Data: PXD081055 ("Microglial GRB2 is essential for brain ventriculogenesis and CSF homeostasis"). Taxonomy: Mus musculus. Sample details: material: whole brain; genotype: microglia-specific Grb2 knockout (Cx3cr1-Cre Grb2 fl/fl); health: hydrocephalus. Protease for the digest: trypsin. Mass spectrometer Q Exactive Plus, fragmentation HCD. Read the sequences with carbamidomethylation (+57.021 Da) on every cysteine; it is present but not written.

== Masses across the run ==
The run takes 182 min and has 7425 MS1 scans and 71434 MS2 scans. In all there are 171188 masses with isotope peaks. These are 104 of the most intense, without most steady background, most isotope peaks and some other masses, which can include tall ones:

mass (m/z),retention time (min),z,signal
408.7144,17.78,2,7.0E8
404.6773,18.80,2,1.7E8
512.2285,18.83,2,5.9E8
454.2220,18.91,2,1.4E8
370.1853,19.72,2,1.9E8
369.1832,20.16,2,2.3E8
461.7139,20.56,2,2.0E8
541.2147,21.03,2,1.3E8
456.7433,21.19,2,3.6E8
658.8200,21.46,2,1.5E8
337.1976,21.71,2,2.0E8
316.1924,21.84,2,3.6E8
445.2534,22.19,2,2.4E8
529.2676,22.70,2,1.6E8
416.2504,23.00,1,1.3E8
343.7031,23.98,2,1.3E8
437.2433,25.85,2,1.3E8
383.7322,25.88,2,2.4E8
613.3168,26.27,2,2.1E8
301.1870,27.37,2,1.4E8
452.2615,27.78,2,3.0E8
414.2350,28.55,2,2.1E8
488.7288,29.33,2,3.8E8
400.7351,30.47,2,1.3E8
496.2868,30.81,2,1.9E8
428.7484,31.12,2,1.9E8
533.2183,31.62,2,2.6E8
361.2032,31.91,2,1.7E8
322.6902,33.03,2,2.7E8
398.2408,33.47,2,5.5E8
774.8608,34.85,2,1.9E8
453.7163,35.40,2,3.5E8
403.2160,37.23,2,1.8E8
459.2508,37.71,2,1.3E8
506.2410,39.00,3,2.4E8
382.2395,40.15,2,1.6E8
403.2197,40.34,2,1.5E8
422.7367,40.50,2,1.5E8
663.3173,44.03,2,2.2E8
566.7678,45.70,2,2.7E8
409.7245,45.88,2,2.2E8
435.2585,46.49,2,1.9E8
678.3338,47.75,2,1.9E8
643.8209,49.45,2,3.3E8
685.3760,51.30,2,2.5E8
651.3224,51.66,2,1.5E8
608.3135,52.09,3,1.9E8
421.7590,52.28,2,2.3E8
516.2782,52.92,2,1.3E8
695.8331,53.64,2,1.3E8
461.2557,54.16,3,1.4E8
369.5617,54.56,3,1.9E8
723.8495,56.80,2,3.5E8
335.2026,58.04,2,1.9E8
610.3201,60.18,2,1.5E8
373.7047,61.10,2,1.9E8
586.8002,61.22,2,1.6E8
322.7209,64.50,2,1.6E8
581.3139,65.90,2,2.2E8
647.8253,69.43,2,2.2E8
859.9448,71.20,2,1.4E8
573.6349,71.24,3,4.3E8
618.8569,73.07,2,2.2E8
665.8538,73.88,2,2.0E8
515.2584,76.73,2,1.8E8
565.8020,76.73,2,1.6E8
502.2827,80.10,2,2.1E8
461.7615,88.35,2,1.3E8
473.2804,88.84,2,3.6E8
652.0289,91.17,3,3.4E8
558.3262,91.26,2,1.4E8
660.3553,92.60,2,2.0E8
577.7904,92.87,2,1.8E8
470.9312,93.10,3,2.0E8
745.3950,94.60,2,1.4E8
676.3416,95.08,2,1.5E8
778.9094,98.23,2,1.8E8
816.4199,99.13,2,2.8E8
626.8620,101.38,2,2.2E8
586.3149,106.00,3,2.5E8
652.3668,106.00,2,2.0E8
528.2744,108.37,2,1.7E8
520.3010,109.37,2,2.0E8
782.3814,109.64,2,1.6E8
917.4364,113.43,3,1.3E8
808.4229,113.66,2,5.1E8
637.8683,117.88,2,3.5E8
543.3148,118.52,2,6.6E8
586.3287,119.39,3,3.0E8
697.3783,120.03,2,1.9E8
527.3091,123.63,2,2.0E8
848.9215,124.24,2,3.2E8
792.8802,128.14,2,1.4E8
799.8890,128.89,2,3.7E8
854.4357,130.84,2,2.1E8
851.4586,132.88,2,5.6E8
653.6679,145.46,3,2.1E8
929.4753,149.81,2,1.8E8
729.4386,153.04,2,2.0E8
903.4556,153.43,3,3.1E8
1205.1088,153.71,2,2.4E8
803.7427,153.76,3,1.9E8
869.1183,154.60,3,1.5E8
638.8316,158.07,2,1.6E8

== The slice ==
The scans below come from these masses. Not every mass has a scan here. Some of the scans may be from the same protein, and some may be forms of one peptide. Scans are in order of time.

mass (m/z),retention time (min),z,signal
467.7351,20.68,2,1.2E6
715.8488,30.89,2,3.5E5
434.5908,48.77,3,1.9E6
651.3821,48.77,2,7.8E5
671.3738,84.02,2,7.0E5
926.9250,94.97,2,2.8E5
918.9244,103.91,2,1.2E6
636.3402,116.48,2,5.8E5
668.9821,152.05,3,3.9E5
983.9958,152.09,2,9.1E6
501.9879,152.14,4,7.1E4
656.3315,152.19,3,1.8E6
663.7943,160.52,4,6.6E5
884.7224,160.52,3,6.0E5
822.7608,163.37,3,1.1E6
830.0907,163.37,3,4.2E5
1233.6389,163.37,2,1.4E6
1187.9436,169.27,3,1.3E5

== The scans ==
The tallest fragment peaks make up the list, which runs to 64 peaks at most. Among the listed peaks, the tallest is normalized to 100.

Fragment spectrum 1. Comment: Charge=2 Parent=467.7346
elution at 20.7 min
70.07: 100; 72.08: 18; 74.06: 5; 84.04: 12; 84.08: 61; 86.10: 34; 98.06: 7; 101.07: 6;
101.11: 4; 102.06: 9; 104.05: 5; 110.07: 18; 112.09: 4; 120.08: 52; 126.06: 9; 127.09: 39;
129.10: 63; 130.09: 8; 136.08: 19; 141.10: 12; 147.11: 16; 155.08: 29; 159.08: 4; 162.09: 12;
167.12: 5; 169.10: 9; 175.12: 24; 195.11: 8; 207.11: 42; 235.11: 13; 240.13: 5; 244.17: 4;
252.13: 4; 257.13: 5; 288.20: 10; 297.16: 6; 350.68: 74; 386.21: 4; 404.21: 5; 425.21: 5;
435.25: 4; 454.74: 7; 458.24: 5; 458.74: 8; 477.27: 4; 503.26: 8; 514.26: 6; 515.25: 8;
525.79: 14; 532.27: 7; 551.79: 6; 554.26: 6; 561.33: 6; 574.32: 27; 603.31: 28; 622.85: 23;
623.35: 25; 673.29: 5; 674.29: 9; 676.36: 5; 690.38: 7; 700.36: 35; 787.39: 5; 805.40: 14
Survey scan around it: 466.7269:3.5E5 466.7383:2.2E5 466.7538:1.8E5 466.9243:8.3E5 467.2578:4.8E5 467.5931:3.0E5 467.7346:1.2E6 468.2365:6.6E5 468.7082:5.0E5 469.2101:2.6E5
Candidate: FSPAQQEK 99%
Peak annotations: 70.07 imm. P; 84.04 imm. E-H2O; 84.08 imm. K-NH3; 101.07 imm. Q; 101.11 imm. K; 102.06 imm. E; 120.08 imm. F; 129.10 y1-H2O; 130.09 y1-NH3; 147.11 y1; 207.11 a2; 235.11 b2; 297.16 int PAQ; 350.68 y6++; 386.21 y3-H2O; 404.21 y3; 425.21 int PAQQ; 514.26 y4-H2O; 515.25 y4-NH3; 532.27 y4; 554.26 int PAQQE; 603.31 y5; 700.36 y6; 787.39 y7

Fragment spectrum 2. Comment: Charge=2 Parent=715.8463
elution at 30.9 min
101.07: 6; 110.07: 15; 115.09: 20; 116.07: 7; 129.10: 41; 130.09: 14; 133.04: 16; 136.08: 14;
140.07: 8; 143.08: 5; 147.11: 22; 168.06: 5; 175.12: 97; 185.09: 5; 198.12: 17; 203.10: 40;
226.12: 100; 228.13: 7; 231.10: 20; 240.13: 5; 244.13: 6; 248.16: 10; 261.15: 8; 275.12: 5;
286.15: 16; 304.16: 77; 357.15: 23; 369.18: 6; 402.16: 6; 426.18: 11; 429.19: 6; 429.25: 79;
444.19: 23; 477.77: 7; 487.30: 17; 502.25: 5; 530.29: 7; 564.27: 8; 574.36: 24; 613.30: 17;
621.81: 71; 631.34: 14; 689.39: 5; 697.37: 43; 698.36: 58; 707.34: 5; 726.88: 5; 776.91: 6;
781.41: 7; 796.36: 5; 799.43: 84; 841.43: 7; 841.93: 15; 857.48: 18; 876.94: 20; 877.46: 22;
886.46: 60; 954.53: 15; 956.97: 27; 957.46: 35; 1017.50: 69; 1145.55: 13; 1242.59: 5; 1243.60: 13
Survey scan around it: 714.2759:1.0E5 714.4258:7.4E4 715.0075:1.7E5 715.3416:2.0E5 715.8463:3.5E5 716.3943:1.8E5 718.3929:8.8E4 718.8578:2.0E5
Candidate: STPQMSPATTPANK 90%
Peak annotations: 101.07 imm. Q; 129.10 y1-H2O; 130.09 y1-NH3; 147.11 y1; 244.13 y2-NH3; 261.15 y2; 429.25 y4; 444.19 int PQMS; 530.29 y5; 564.27 y11-H2O++; 613.30 y12-NH3++; 621.81 y12++; 631.34 y6; 707.34 prec-NH3++; 781.41 y8-H2O; 799.43 y8; 886.46 y9; 1017.50 y10; 1145.55 y11

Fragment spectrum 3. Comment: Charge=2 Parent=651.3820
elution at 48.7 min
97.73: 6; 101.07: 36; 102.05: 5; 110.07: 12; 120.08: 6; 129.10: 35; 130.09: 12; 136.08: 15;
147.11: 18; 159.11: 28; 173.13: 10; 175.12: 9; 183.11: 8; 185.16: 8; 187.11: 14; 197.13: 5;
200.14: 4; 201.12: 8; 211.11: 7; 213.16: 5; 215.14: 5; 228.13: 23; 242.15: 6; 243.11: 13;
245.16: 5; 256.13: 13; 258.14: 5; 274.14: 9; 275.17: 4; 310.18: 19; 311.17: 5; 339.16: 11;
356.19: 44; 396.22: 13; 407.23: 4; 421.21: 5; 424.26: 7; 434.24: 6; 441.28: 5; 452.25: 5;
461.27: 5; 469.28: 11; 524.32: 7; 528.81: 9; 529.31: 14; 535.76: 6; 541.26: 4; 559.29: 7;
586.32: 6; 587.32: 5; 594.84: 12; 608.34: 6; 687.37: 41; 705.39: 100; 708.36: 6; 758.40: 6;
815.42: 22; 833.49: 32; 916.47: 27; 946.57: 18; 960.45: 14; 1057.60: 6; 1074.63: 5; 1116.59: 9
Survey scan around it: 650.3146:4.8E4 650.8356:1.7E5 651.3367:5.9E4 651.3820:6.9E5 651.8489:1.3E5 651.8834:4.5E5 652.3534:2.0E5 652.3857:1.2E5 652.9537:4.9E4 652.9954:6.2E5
Candidate: LNQLKPGLQYK 99%
Peak annotations: 101.07 imm. Q; 129.10 y1-H2O; 130.09 y1-NH3; 136.08 imm. Y; 147.11 y1; 200.14 a2; 211.11 b2-NH3; 228.13 b2; 242.15 int QL; 243.11 int NQ; 310.18 y2; 339.16 b3-NH3; 356.19 b3; 396.22 int PGLQ; 421.21 y3-NH3; 424.26 b8-NH3++; 441.28 a4; 452.25 b4-NH3; 469.28 b4; 529.31 y9-NH3++; 559.29 int PGLQY; 586.32 y10-NH3++; 594.84 y10++; 608.34 y5; 705.39 y6; 833.49 y7; 946.57 y8; 1057.60 y9-NH3; 1074.63 y9

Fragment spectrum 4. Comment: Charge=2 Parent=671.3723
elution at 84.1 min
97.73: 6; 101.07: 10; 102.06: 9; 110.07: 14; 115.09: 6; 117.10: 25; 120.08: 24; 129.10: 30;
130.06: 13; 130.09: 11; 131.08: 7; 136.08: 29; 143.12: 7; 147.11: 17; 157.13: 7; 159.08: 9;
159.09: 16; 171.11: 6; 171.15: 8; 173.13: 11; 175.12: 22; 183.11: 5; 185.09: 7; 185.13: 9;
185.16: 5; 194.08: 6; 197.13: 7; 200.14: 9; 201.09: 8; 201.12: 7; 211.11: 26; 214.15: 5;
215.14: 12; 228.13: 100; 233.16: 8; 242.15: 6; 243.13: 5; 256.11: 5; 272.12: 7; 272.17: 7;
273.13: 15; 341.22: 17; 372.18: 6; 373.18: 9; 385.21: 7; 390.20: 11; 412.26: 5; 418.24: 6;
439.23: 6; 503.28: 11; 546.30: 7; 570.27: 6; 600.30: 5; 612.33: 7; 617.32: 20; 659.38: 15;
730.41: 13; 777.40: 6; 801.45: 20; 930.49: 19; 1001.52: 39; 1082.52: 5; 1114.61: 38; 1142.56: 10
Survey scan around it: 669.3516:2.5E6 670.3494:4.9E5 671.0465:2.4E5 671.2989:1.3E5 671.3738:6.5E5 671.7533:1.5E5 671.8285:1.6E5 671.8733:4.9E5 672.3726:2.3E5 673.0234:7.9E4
Candidate: VQIAEAINLQDK 99%
Peak annotations: 101.07 imm. Q; 102.06 imm. E; 129.10 y1-H2O; 130.09 y1-NH3; 147.11 y1; 157.13 int IA-CO; 185.13 int IA; 200.14 a2; 201.09 int AE; 211.11 b2-NH3; 214.15 int QI-CO; 228.13 b2; 242.15 int QI; 272.12 int AEA; 341.22 b3; 372.18 y3-H2O; 385.21 int IAEA; 390.20 y3; 412.26 b4; 503.28 y4; 600.30 y5-NH3; 612.33 b6; 617.32 y5; 730.41 y6; 801.45 y7; 930.49 y8; 1001.52 y9; 1114.61 y10

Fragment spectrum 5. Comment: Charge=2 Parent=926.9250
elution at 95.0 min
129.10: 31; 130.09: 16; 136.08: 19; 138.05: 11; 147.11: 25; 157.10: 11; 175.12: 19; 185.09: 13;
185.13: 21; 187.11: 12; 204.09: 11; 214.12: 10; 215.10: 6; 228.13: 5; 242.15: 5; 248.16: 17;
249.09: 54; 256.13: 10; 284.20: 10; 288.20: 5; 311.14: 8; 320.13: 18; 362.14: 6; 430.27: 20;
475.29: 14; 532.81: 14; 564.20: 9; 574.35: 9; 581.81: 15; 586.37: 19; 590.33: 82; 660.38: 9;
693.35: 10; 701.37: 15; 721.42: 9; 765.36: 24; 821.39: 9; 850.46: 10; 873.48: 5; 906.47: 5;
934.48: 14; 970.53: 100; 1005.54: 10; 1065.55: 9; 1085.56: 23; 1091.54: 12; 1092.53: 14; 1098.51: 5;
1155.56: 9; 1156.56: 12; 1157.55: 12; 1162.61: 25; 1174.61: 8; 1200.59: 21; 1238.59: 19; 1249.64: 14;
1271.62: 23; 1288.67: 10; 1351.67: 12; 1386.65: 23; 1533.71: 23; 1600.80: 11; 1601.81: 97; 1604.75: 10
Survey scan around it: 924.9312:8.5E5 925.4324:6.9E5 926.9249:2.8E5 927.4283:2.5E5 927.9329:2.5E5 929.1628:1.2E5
Candidate: M(ox)TAFDADDPATDNALLR 99%
Peak annotations: 175.12 y1; 185.09 b2-CH4SO; 249.09 b2; 256.13 b3-CH4SO; 288.20 y2; 320.13 b3; 586.37 y5; 873.48 y8; 970.53 y9; 1085.56 y10; 1200.59 y11; 1271.62 y12; 1386.65 y13; 1533.71 y14; 1604.75 y15

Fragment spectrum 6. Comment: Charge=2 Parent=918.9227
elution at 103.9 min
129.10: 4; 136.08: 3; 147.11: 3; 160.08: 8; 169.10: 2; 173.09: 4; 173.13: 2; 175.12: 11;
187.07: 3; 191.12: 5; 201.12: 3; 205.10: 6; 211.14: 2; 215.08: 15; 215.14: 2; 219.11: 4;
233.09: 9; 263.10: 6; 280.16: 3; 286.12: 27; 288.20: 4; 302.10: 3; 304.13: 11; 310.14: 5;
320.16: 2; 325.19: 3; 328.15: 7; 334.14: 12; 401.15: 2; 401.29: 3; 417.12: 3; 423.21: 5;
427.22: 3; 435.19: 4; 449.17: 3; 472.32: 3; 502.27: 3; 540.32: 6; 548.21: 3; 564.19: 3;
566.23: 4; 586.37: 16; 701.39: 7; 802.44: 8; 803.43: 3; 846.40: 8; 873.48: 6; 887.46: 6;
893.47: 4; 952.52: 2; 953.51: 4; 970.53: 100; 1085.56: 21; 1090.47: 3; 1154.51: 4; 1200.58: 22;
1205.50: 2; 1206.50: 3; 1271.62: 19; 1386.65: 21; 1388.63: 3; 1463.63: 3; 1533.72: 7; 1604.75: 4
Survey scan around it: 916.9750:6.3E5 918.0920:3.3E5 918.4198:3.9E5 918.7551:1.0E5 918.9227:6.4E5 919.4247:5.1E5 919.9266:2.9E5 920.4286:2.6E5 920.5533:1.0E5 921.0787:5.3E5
Against scan 5, the neutral mass is about 16.00 Da lighter. Recurring here: that scan's y8, y9, y10, y11, y12, y13, y14 and y15.
Candidate: MTAFDADDPATDNALLR 99%
Peak annotations: 169.10 int PA; 173.09 int TA; 175.12 y1; 187.07 int DA; 191.12 int AF-CO; 205.10 a2; 215.08 b2-H2O; 219.11 int AF; 233.09 b2; 263.10 int FD; 286.12 b3-H2O; 288.20 y2; 302.10 int DAD; 304.13 b3; 320.16 int TAF; 334.14 int AFD; 401.29 y3; 417.12 int DADD; 435.19 int TAFD; 449.17 int FDAD; 472.32 y4; 548.21 b5-H2O; 566.23 b5; 586.37 y5; 701.39 y6; 802.44 y7; 873.48 y8; 952.52 y9-H2O; 953.51 y9-NH3; 970.53 y9; 1085.56 y10; 1200.58 y11; 1271.62 y12; 1386.65 y13; 1533.72 y14; 1604.75 y15

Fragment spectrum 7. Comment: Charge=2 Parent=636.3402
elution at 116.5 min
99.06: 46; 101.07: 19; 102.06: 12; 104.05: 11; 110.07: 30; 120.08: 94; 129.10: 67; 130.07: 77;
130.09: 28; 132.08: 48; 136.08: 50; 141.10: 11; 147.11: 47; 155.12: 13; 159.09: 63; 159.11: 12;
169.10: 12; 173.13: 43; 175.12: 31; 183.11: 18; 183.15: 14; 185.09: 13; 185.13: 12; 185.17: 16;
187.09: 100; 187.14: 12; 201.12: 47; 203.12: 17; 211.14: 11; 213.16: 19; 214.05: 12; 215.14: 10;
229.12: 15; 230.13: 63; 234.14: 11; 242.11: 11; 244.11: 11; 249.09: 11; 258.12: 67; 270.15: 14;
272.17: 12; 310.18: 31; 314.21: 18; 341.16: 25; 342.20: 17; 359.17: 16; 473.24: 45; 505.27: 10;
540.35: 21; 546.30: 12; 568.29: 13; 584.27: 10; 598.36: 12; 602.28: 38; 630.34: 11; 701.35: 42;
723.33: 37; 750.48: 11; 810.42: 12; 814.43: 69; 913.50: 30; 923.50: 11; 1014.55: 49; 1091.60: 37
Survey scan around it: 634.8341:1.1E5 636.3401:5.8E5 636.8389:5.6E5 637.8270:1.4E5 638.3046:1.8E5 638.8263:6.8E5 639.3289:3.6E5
Candidate: AWTVLVEYYK 99%
Peak annotations: 102.06 imm. E; 129.10 y1-H2O; 130.09 y1-NH3; 136.08 imm. Y; 147.11 y1; 159.09 imm. W; 230.13 a2; 258.12 b2; 310.18 y2; 314.21 int TVL; 341.16 b3-H2O; 342.20 int LVE; 359.17 b3; 473.24 y3; 505.27 int LVEY; 584.27 y4-H2O; 602.28 y4; 701.35 y5; 814.43 y6; 913.50 y7; 1014.55 y8

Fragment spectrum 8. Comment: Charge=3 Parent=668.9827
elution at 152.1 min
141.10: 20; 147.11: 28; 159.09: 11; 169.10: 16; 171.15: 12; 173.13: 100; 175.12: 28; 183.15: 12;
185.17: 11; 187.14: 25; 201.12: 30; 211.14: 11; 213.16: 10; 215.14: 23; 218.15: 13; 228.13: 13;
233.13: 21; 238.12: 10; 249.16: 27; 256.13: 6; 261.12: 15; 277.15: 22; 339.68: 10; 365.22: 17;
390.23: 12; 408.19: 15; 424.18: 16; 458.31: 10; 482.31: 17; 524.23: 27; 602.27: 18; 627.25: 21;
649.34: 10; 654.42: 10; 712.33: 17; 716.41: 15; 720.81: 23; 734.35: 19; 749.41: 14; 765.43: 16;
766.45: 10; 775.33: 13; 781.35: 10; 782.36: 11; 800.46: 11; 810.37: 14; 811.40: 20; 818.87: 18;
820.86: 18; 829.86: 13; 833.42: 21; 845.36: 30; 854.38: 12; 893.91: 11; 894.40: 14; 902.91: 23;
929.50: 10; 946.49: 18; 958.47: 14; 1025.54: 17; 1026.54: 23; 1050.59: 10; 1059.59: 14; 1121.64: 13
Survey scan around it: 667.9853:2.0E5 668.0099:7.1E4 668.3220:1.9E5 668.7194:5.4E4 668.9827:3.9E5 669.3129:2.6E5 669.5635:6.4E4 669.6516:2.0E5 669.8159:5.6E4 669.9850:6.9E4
Candidate: SLPASLVEPDFVMTDFAK and a calcium ion in place of two protons (+37.947 Da), position not fixed by the fragments 90%
Peak annotations: 147.11 y1; 173.13 a2; 201.12 b2; 218.15 y2; 238.12 int PAS-H2O; 256.13 int PAS; 365.22 y3; 602.27 y16+++; 712.33 y6; 811.40 y7; 818.87 y14++; 854.38 y15++; 893.91 y16-H2O++; 894.40 y16-NH3++; 902.91 y16++; 958.47 y8

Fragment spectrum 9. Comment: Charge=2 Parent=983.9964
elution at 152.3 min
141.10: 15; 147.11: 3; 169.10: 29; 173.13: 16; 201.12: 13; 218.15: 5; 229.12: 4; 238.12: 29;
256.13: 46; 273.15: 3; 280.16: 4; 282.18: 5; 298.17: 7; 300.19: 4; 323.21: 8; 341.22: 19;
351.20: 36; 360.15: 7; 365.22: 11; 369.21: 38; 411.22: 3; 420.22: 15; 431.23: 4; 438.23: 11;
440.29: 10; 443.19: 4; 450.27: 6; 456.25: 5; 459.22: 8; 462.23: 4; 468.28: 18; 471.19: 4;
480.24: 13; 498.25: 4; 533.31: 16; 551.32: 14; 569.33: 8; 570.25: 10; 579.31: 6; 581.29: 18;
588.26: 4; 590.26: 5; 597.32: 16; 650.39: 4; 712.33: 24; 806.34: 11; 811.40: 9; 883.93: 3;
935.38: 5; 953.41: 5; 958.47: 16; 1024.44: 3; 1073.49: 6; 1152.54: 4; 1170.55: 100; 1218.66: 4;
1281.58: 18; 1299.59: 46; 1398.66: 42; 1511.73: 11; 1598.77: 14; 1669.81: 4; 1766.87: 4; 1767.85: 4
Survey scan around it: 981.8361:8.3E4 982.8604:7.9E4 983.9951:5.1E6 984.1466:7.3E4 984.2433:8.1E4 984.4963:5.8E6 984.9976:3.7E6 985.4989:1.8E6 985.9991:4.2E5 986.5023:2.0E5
Against scan 8, the neutral mass is about 37.95 Da lighter. Recurring here: that scan's b2, y1, y2, y3, y6, y7 and y8. Moved by the same mass, divided by the ion's charge: that scan's y16++ to 883.93.
Candidate: SLPASLVEPDFVMTDFAK 99%
Peak annotations: 141.10 int PA-CO; 147.11 y1; 169.10 int PA; 173.13 a2; 201.12 b2; 218.15 y2; 229.12 int VE; 238.12 int PAS-H2O; 256.13 int PAS; 280.16 b3-H2O; 282.18 int LPA; 298.17 b3; 300.19 int SLV; 341.22 a4; 351.20 b4-H2O; 360.15 int PDF; 365.22 y3; 369.21 b4; 438.23 b5-H2O; 456.25 b5; 459.22 int PDFV; 462.23 y4-H2O; 468.28 int PASLV; 480.24 y4; 551.32 b6-H2O; 569.33 b6; 581.29 y5; 590.26 int PDFVM; 597.32 int PASLVE; 650.39 b7-H2O; 712.33 y6; 811.40 y7; 883.93 y16++; 958.47 y8; 1073.49 y9; 1152.54 y10-H2O; 1170.55 y10; 1281.58 y11-H2O; 1299.59 y11; 1398.66 y12; 1511.73 y13; 1598.77 y14; 1669.81 y15; 1766.87 y16

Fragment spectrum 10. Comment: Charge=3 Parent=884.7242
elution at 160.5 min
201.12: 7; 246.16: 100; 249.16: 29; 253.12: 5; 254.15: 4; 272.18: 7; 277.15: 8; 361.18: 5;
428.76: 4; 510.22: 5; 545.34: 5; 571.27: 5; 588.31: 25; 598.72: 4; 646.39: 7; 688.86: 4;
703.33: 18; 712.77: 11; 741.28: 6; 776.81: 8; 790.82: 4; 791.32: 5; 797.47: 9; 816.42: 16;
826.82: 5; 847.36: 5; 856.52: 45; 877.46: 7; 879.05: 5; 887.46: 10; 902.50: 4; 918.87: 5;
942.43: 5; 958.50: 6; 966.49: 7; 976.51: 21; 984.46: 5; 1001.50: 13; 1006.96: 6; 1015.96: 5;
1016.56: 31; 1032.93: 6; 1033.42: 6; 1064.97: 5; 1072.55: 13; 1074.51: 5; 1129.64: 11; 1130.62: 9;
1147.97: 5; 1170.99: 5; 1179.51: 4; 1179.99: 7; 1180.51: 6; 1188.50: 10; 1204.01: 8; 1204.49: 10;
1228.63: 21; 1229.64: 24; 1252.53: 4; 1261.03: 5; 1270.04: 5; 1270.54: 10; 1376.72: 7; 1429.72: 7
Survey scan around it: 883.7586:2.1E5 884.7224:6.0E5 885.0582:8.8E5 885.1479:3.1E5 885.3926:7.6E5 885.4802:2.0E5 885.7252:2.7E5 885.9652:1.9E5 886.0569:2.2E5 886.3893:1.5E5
Candidate: IYDDDFFQNLDGVANALDNIDAR with a potassium ion in place of a proton (+37.956 Da) (unlocalised) 90%
Peak annotations: 246.16 y2; 249.16 a2; 277.15 b2; 361.18 y3; 571.27 y5-NH3; 588.31 y5; 703.33 y6; 816.42 y7; 879.05 prec-NH3+++; 887.46 y8; 942.43 y17++; 984.46 y9-NH3; 1001.50 y9; 1006.96 y18-H2O++; 1015.96 y18++; 1064.97 y19-NH3++; 1072.55 y10; 1179.51 y21-H2O++; 1179.99 y21-NH3++; 1188.50 y21++; 1228.63 y12; 1229.64 y12 M+1; 1261.03 y22-H2O++; 1270.04 y22++; 1270.54 y22++ M+1

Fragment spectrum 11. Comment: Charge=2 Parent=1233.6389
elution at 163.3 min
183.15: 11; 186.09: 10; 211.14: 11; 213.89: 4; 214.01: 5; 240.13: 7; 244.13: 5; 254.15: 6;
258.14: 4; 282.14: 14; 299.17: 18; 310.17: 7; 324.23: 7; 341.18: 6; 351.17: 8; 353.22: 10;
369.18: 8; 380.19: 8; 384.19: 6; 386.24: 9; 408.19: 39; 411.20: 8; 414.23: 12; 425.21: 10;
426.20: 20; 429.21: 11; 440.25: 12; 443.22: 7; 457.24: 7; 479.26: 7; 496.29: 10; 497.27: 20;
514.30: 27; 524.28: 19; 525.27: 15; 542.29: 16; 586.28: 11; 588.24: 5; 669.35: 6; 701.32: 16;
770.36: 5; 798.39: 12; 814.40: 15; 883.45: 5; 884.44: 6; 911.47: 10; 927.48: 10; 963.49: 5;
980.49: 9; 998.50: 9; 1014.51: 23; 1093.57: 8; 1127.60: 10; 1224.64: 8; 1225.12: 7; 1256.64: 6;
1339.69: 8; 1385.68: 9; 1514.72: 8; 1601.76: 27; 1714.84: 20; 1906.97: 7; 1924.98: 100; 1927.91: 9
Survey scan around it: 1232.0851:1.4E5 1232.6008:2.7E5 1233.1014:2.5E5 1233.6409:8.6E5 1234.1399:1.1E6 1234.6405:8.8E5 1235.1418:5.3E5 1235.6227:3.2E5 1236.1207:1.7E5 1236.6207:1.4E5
Candidate: QGLSGVPILSEEELSLLDEFYK 99%
Peak annotations: 183.15 int PI-CO; 186.09 b2; 211.14 int PI; 240.13 int GLS-H2O; 244.13 int SGV; 254.15 int GVP; 258.14 int GLS; 282.14 b3-NH3; 299.17 b3; 310.17 y2; 324.23 int PIL; 341.18 int SGVP; 369.18 b4-NH3; 425.21 b5-H2O; 426.20 b5-NH3; 443.22 b5; 457.24 y3; 514.30 a6; 524.28 b6-H2O; 525.27 b6-NH3; 542.29 b6; 586.28 y4; 669.35 int PILSEE; 701.32 y5; 814.40 y6; 927.48 y7; 1014.51 y8; 1127.60 y9; 1225.12 prec-NH3++; 1256.64 y10; 1385.68 y11; 1514.72 y12; 1601.76 y13; 1714.84 y14; 1906.97 y16-H2O; 1924.98 y16

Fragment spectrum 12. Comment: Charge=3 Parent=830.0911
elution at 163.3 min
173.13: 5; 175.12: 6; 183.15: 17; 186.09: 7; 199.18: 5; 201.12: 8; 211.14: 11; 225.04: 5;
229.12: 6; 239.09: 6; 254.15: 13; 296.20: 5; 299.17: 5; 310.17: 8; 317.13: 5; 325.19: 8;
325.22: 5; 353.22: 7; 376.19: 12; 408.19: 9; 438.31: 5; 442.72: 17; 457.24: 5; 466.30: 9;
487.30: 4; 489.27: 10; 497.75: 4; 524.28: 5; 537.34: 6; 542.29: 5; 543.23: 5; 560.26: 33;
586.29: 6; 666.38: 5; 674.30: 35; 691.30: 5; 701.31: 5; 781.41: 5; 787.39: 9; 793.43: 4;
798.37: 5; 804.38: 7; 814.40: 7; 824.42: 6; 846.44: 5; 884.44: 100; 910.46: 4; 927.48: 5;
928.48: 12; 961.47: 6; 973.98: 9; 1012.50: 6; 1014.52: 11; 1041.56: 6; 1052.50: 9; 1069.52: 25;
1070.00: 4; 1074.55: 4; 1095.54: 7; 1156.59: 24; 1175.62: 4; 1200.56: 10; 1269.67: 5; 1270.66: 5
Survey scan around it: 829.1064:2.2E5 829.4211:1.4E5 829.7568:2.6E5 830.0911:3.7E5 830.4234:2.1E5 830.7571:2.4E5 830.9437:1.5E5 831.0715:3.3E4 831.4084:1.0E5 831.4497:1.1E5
Candidate: QGLSGVPILSEEELSLLDEFYK, carrying a sodium ion in place of a proton (+21.982 Da) at an undetermined site 40%
Peak annotations: 186.09 b2; 299.17 b3; 310.17 y2; 457.24 y3; 524.28 b6-H2O; 542.29 b6; 586.29 y4; 701.31 y5; 814.40 y6; 824.42 prec-NH3+++; 910.46 y7-NH3; 927.48 y7; 973.98 y16++; 1014.52 y8; 1095.54 y19++

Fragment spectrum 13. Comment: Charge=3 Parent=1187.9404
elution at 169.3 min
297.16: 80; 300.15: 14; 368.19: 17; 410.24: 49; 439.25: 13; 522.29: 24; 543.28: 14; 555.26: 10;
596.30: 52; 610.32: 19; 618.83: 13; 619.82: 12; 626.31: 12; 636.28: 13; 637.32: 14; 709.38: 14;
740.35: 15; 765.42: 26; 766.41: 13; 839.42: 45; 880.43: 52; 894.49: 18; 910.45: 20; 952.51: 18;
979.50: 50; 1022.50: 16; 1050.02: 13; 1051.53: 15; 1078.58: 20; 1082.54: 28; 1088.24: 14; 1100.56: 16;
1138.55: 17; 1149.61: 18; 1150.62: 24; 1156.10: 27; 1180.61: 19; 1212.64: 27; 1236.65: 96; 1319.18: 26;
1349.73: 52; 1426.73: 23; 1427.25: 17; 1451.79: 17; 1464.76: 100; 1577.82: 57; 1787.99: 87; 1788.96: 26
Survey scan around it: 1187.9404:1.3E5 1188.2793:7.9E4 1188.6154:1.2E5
Candidate: VEAPQALSENVLFGM(ox)GN(deam)PLLDISAVVDKDFLDK 95%
Peak annotations: 297.16 int APQ; 300.15 b3; 368.19 int APQA; 410.24 int PQAL; 439.25 int N(deam)PLL; 522.29 y4; 596.30 b6; 610.32 y11-NH3++; 618.83 y11++; 626.31 int PQALSE; 637.32 y5; 709.38 b7; 765.42 y6; 880.43 y7; 894.49 y16++; 979.50 y8; 1022.50 b10-NH3; 1078.58 y9; 1082.54 y20++; 1138.55 b11; 1149.61 y10; 1156.10 y21++; 1212.64 y22++; 1236.65 y11; 1319.18 y24++; 1349.73 y12; 1464.76 y13; 1577.82 y14; 1787.99 y16

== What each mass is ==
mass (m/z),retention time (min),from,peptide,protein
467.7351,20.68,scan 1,FSPAQQEK,Gapvd1
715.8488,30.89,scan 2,STPQMSPATTPANK,Gapvd1
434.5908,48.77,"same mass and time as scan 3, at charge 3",LNQLKPGLQYK,Ilf3
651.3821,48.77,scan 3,LNQLKPGLQYK,Ilf3
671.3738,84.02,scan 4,VQIAEAINLQDK,Gapvd1
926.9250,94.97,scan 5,M(ox)TAFDADDPATDNALLR,Cdh13
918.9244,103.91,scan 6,MTAFDADDPATDNALLR,Cdh13
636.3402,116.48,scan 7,AWTVLVEYYK,Papss1
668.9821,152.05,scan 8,"SLPASLVEPDFVMTDFAK and a calcium ion in place of two protons (+37.947 Da), position not fixed by the fragments",Uba1
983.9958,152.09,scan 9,SLPASLVEPDFVMTDFAK,Uba1
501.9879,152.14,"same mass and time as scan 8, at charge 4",SLPASLVEPDFVMTDFAK + a calcium ion in place of two protons (+37.947 Da) (site open),Uba1
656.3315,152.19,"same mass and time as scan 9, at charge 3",SLPASLVEPDFVMTDFAK,Uba1
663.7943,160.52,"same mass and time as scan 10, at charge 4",IYDDDFFQNLDGVANALDNIDAR with a potassium ion in place of a proton (+37.956 Da) (unlocalised),Uba1
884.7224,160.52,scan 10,"IYDDDFFQNLDGVANALDNIDAR, carrying a potassium ion in place of a proton (+37.956 Da) at an undetermined site",Uba1
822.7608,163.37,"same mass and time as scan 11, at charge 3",QGLSGVPILSEEELSLLDEFYK,Caprin1
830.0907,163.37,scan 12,"QGLSGVPILSEEELSLLDEFYK and a sodium ion in place of a proton (+21.982 Da), position not fixed by the fragments (only a guess)","Caprin1, if the peptide is right"
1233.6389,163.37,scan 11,QGLSGVPILSEEELSLLDEFYK,Caprin1
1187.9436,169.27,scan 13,VEAPQALSENVLFGM(ox)GN(deam)PLLDISAVVDKDFLDK,Adk

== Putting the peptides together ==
- Scans 1, 2 and 4: 3 peptides of GTPase-activating protein and VPS9 domain-containing protein 1 (Gapvd1, Q6PAR5). These scans cover residues 226-233, 461-474 and 1144-1155 of its 1458 residues.
- Scans 8, 9 and 10: 2 peptides of Ubiquitin-like modifier-activating enzyme 1 (Uba1, Q02053). These scans cover residues 305-322 and 559-581 of its 1058 residues.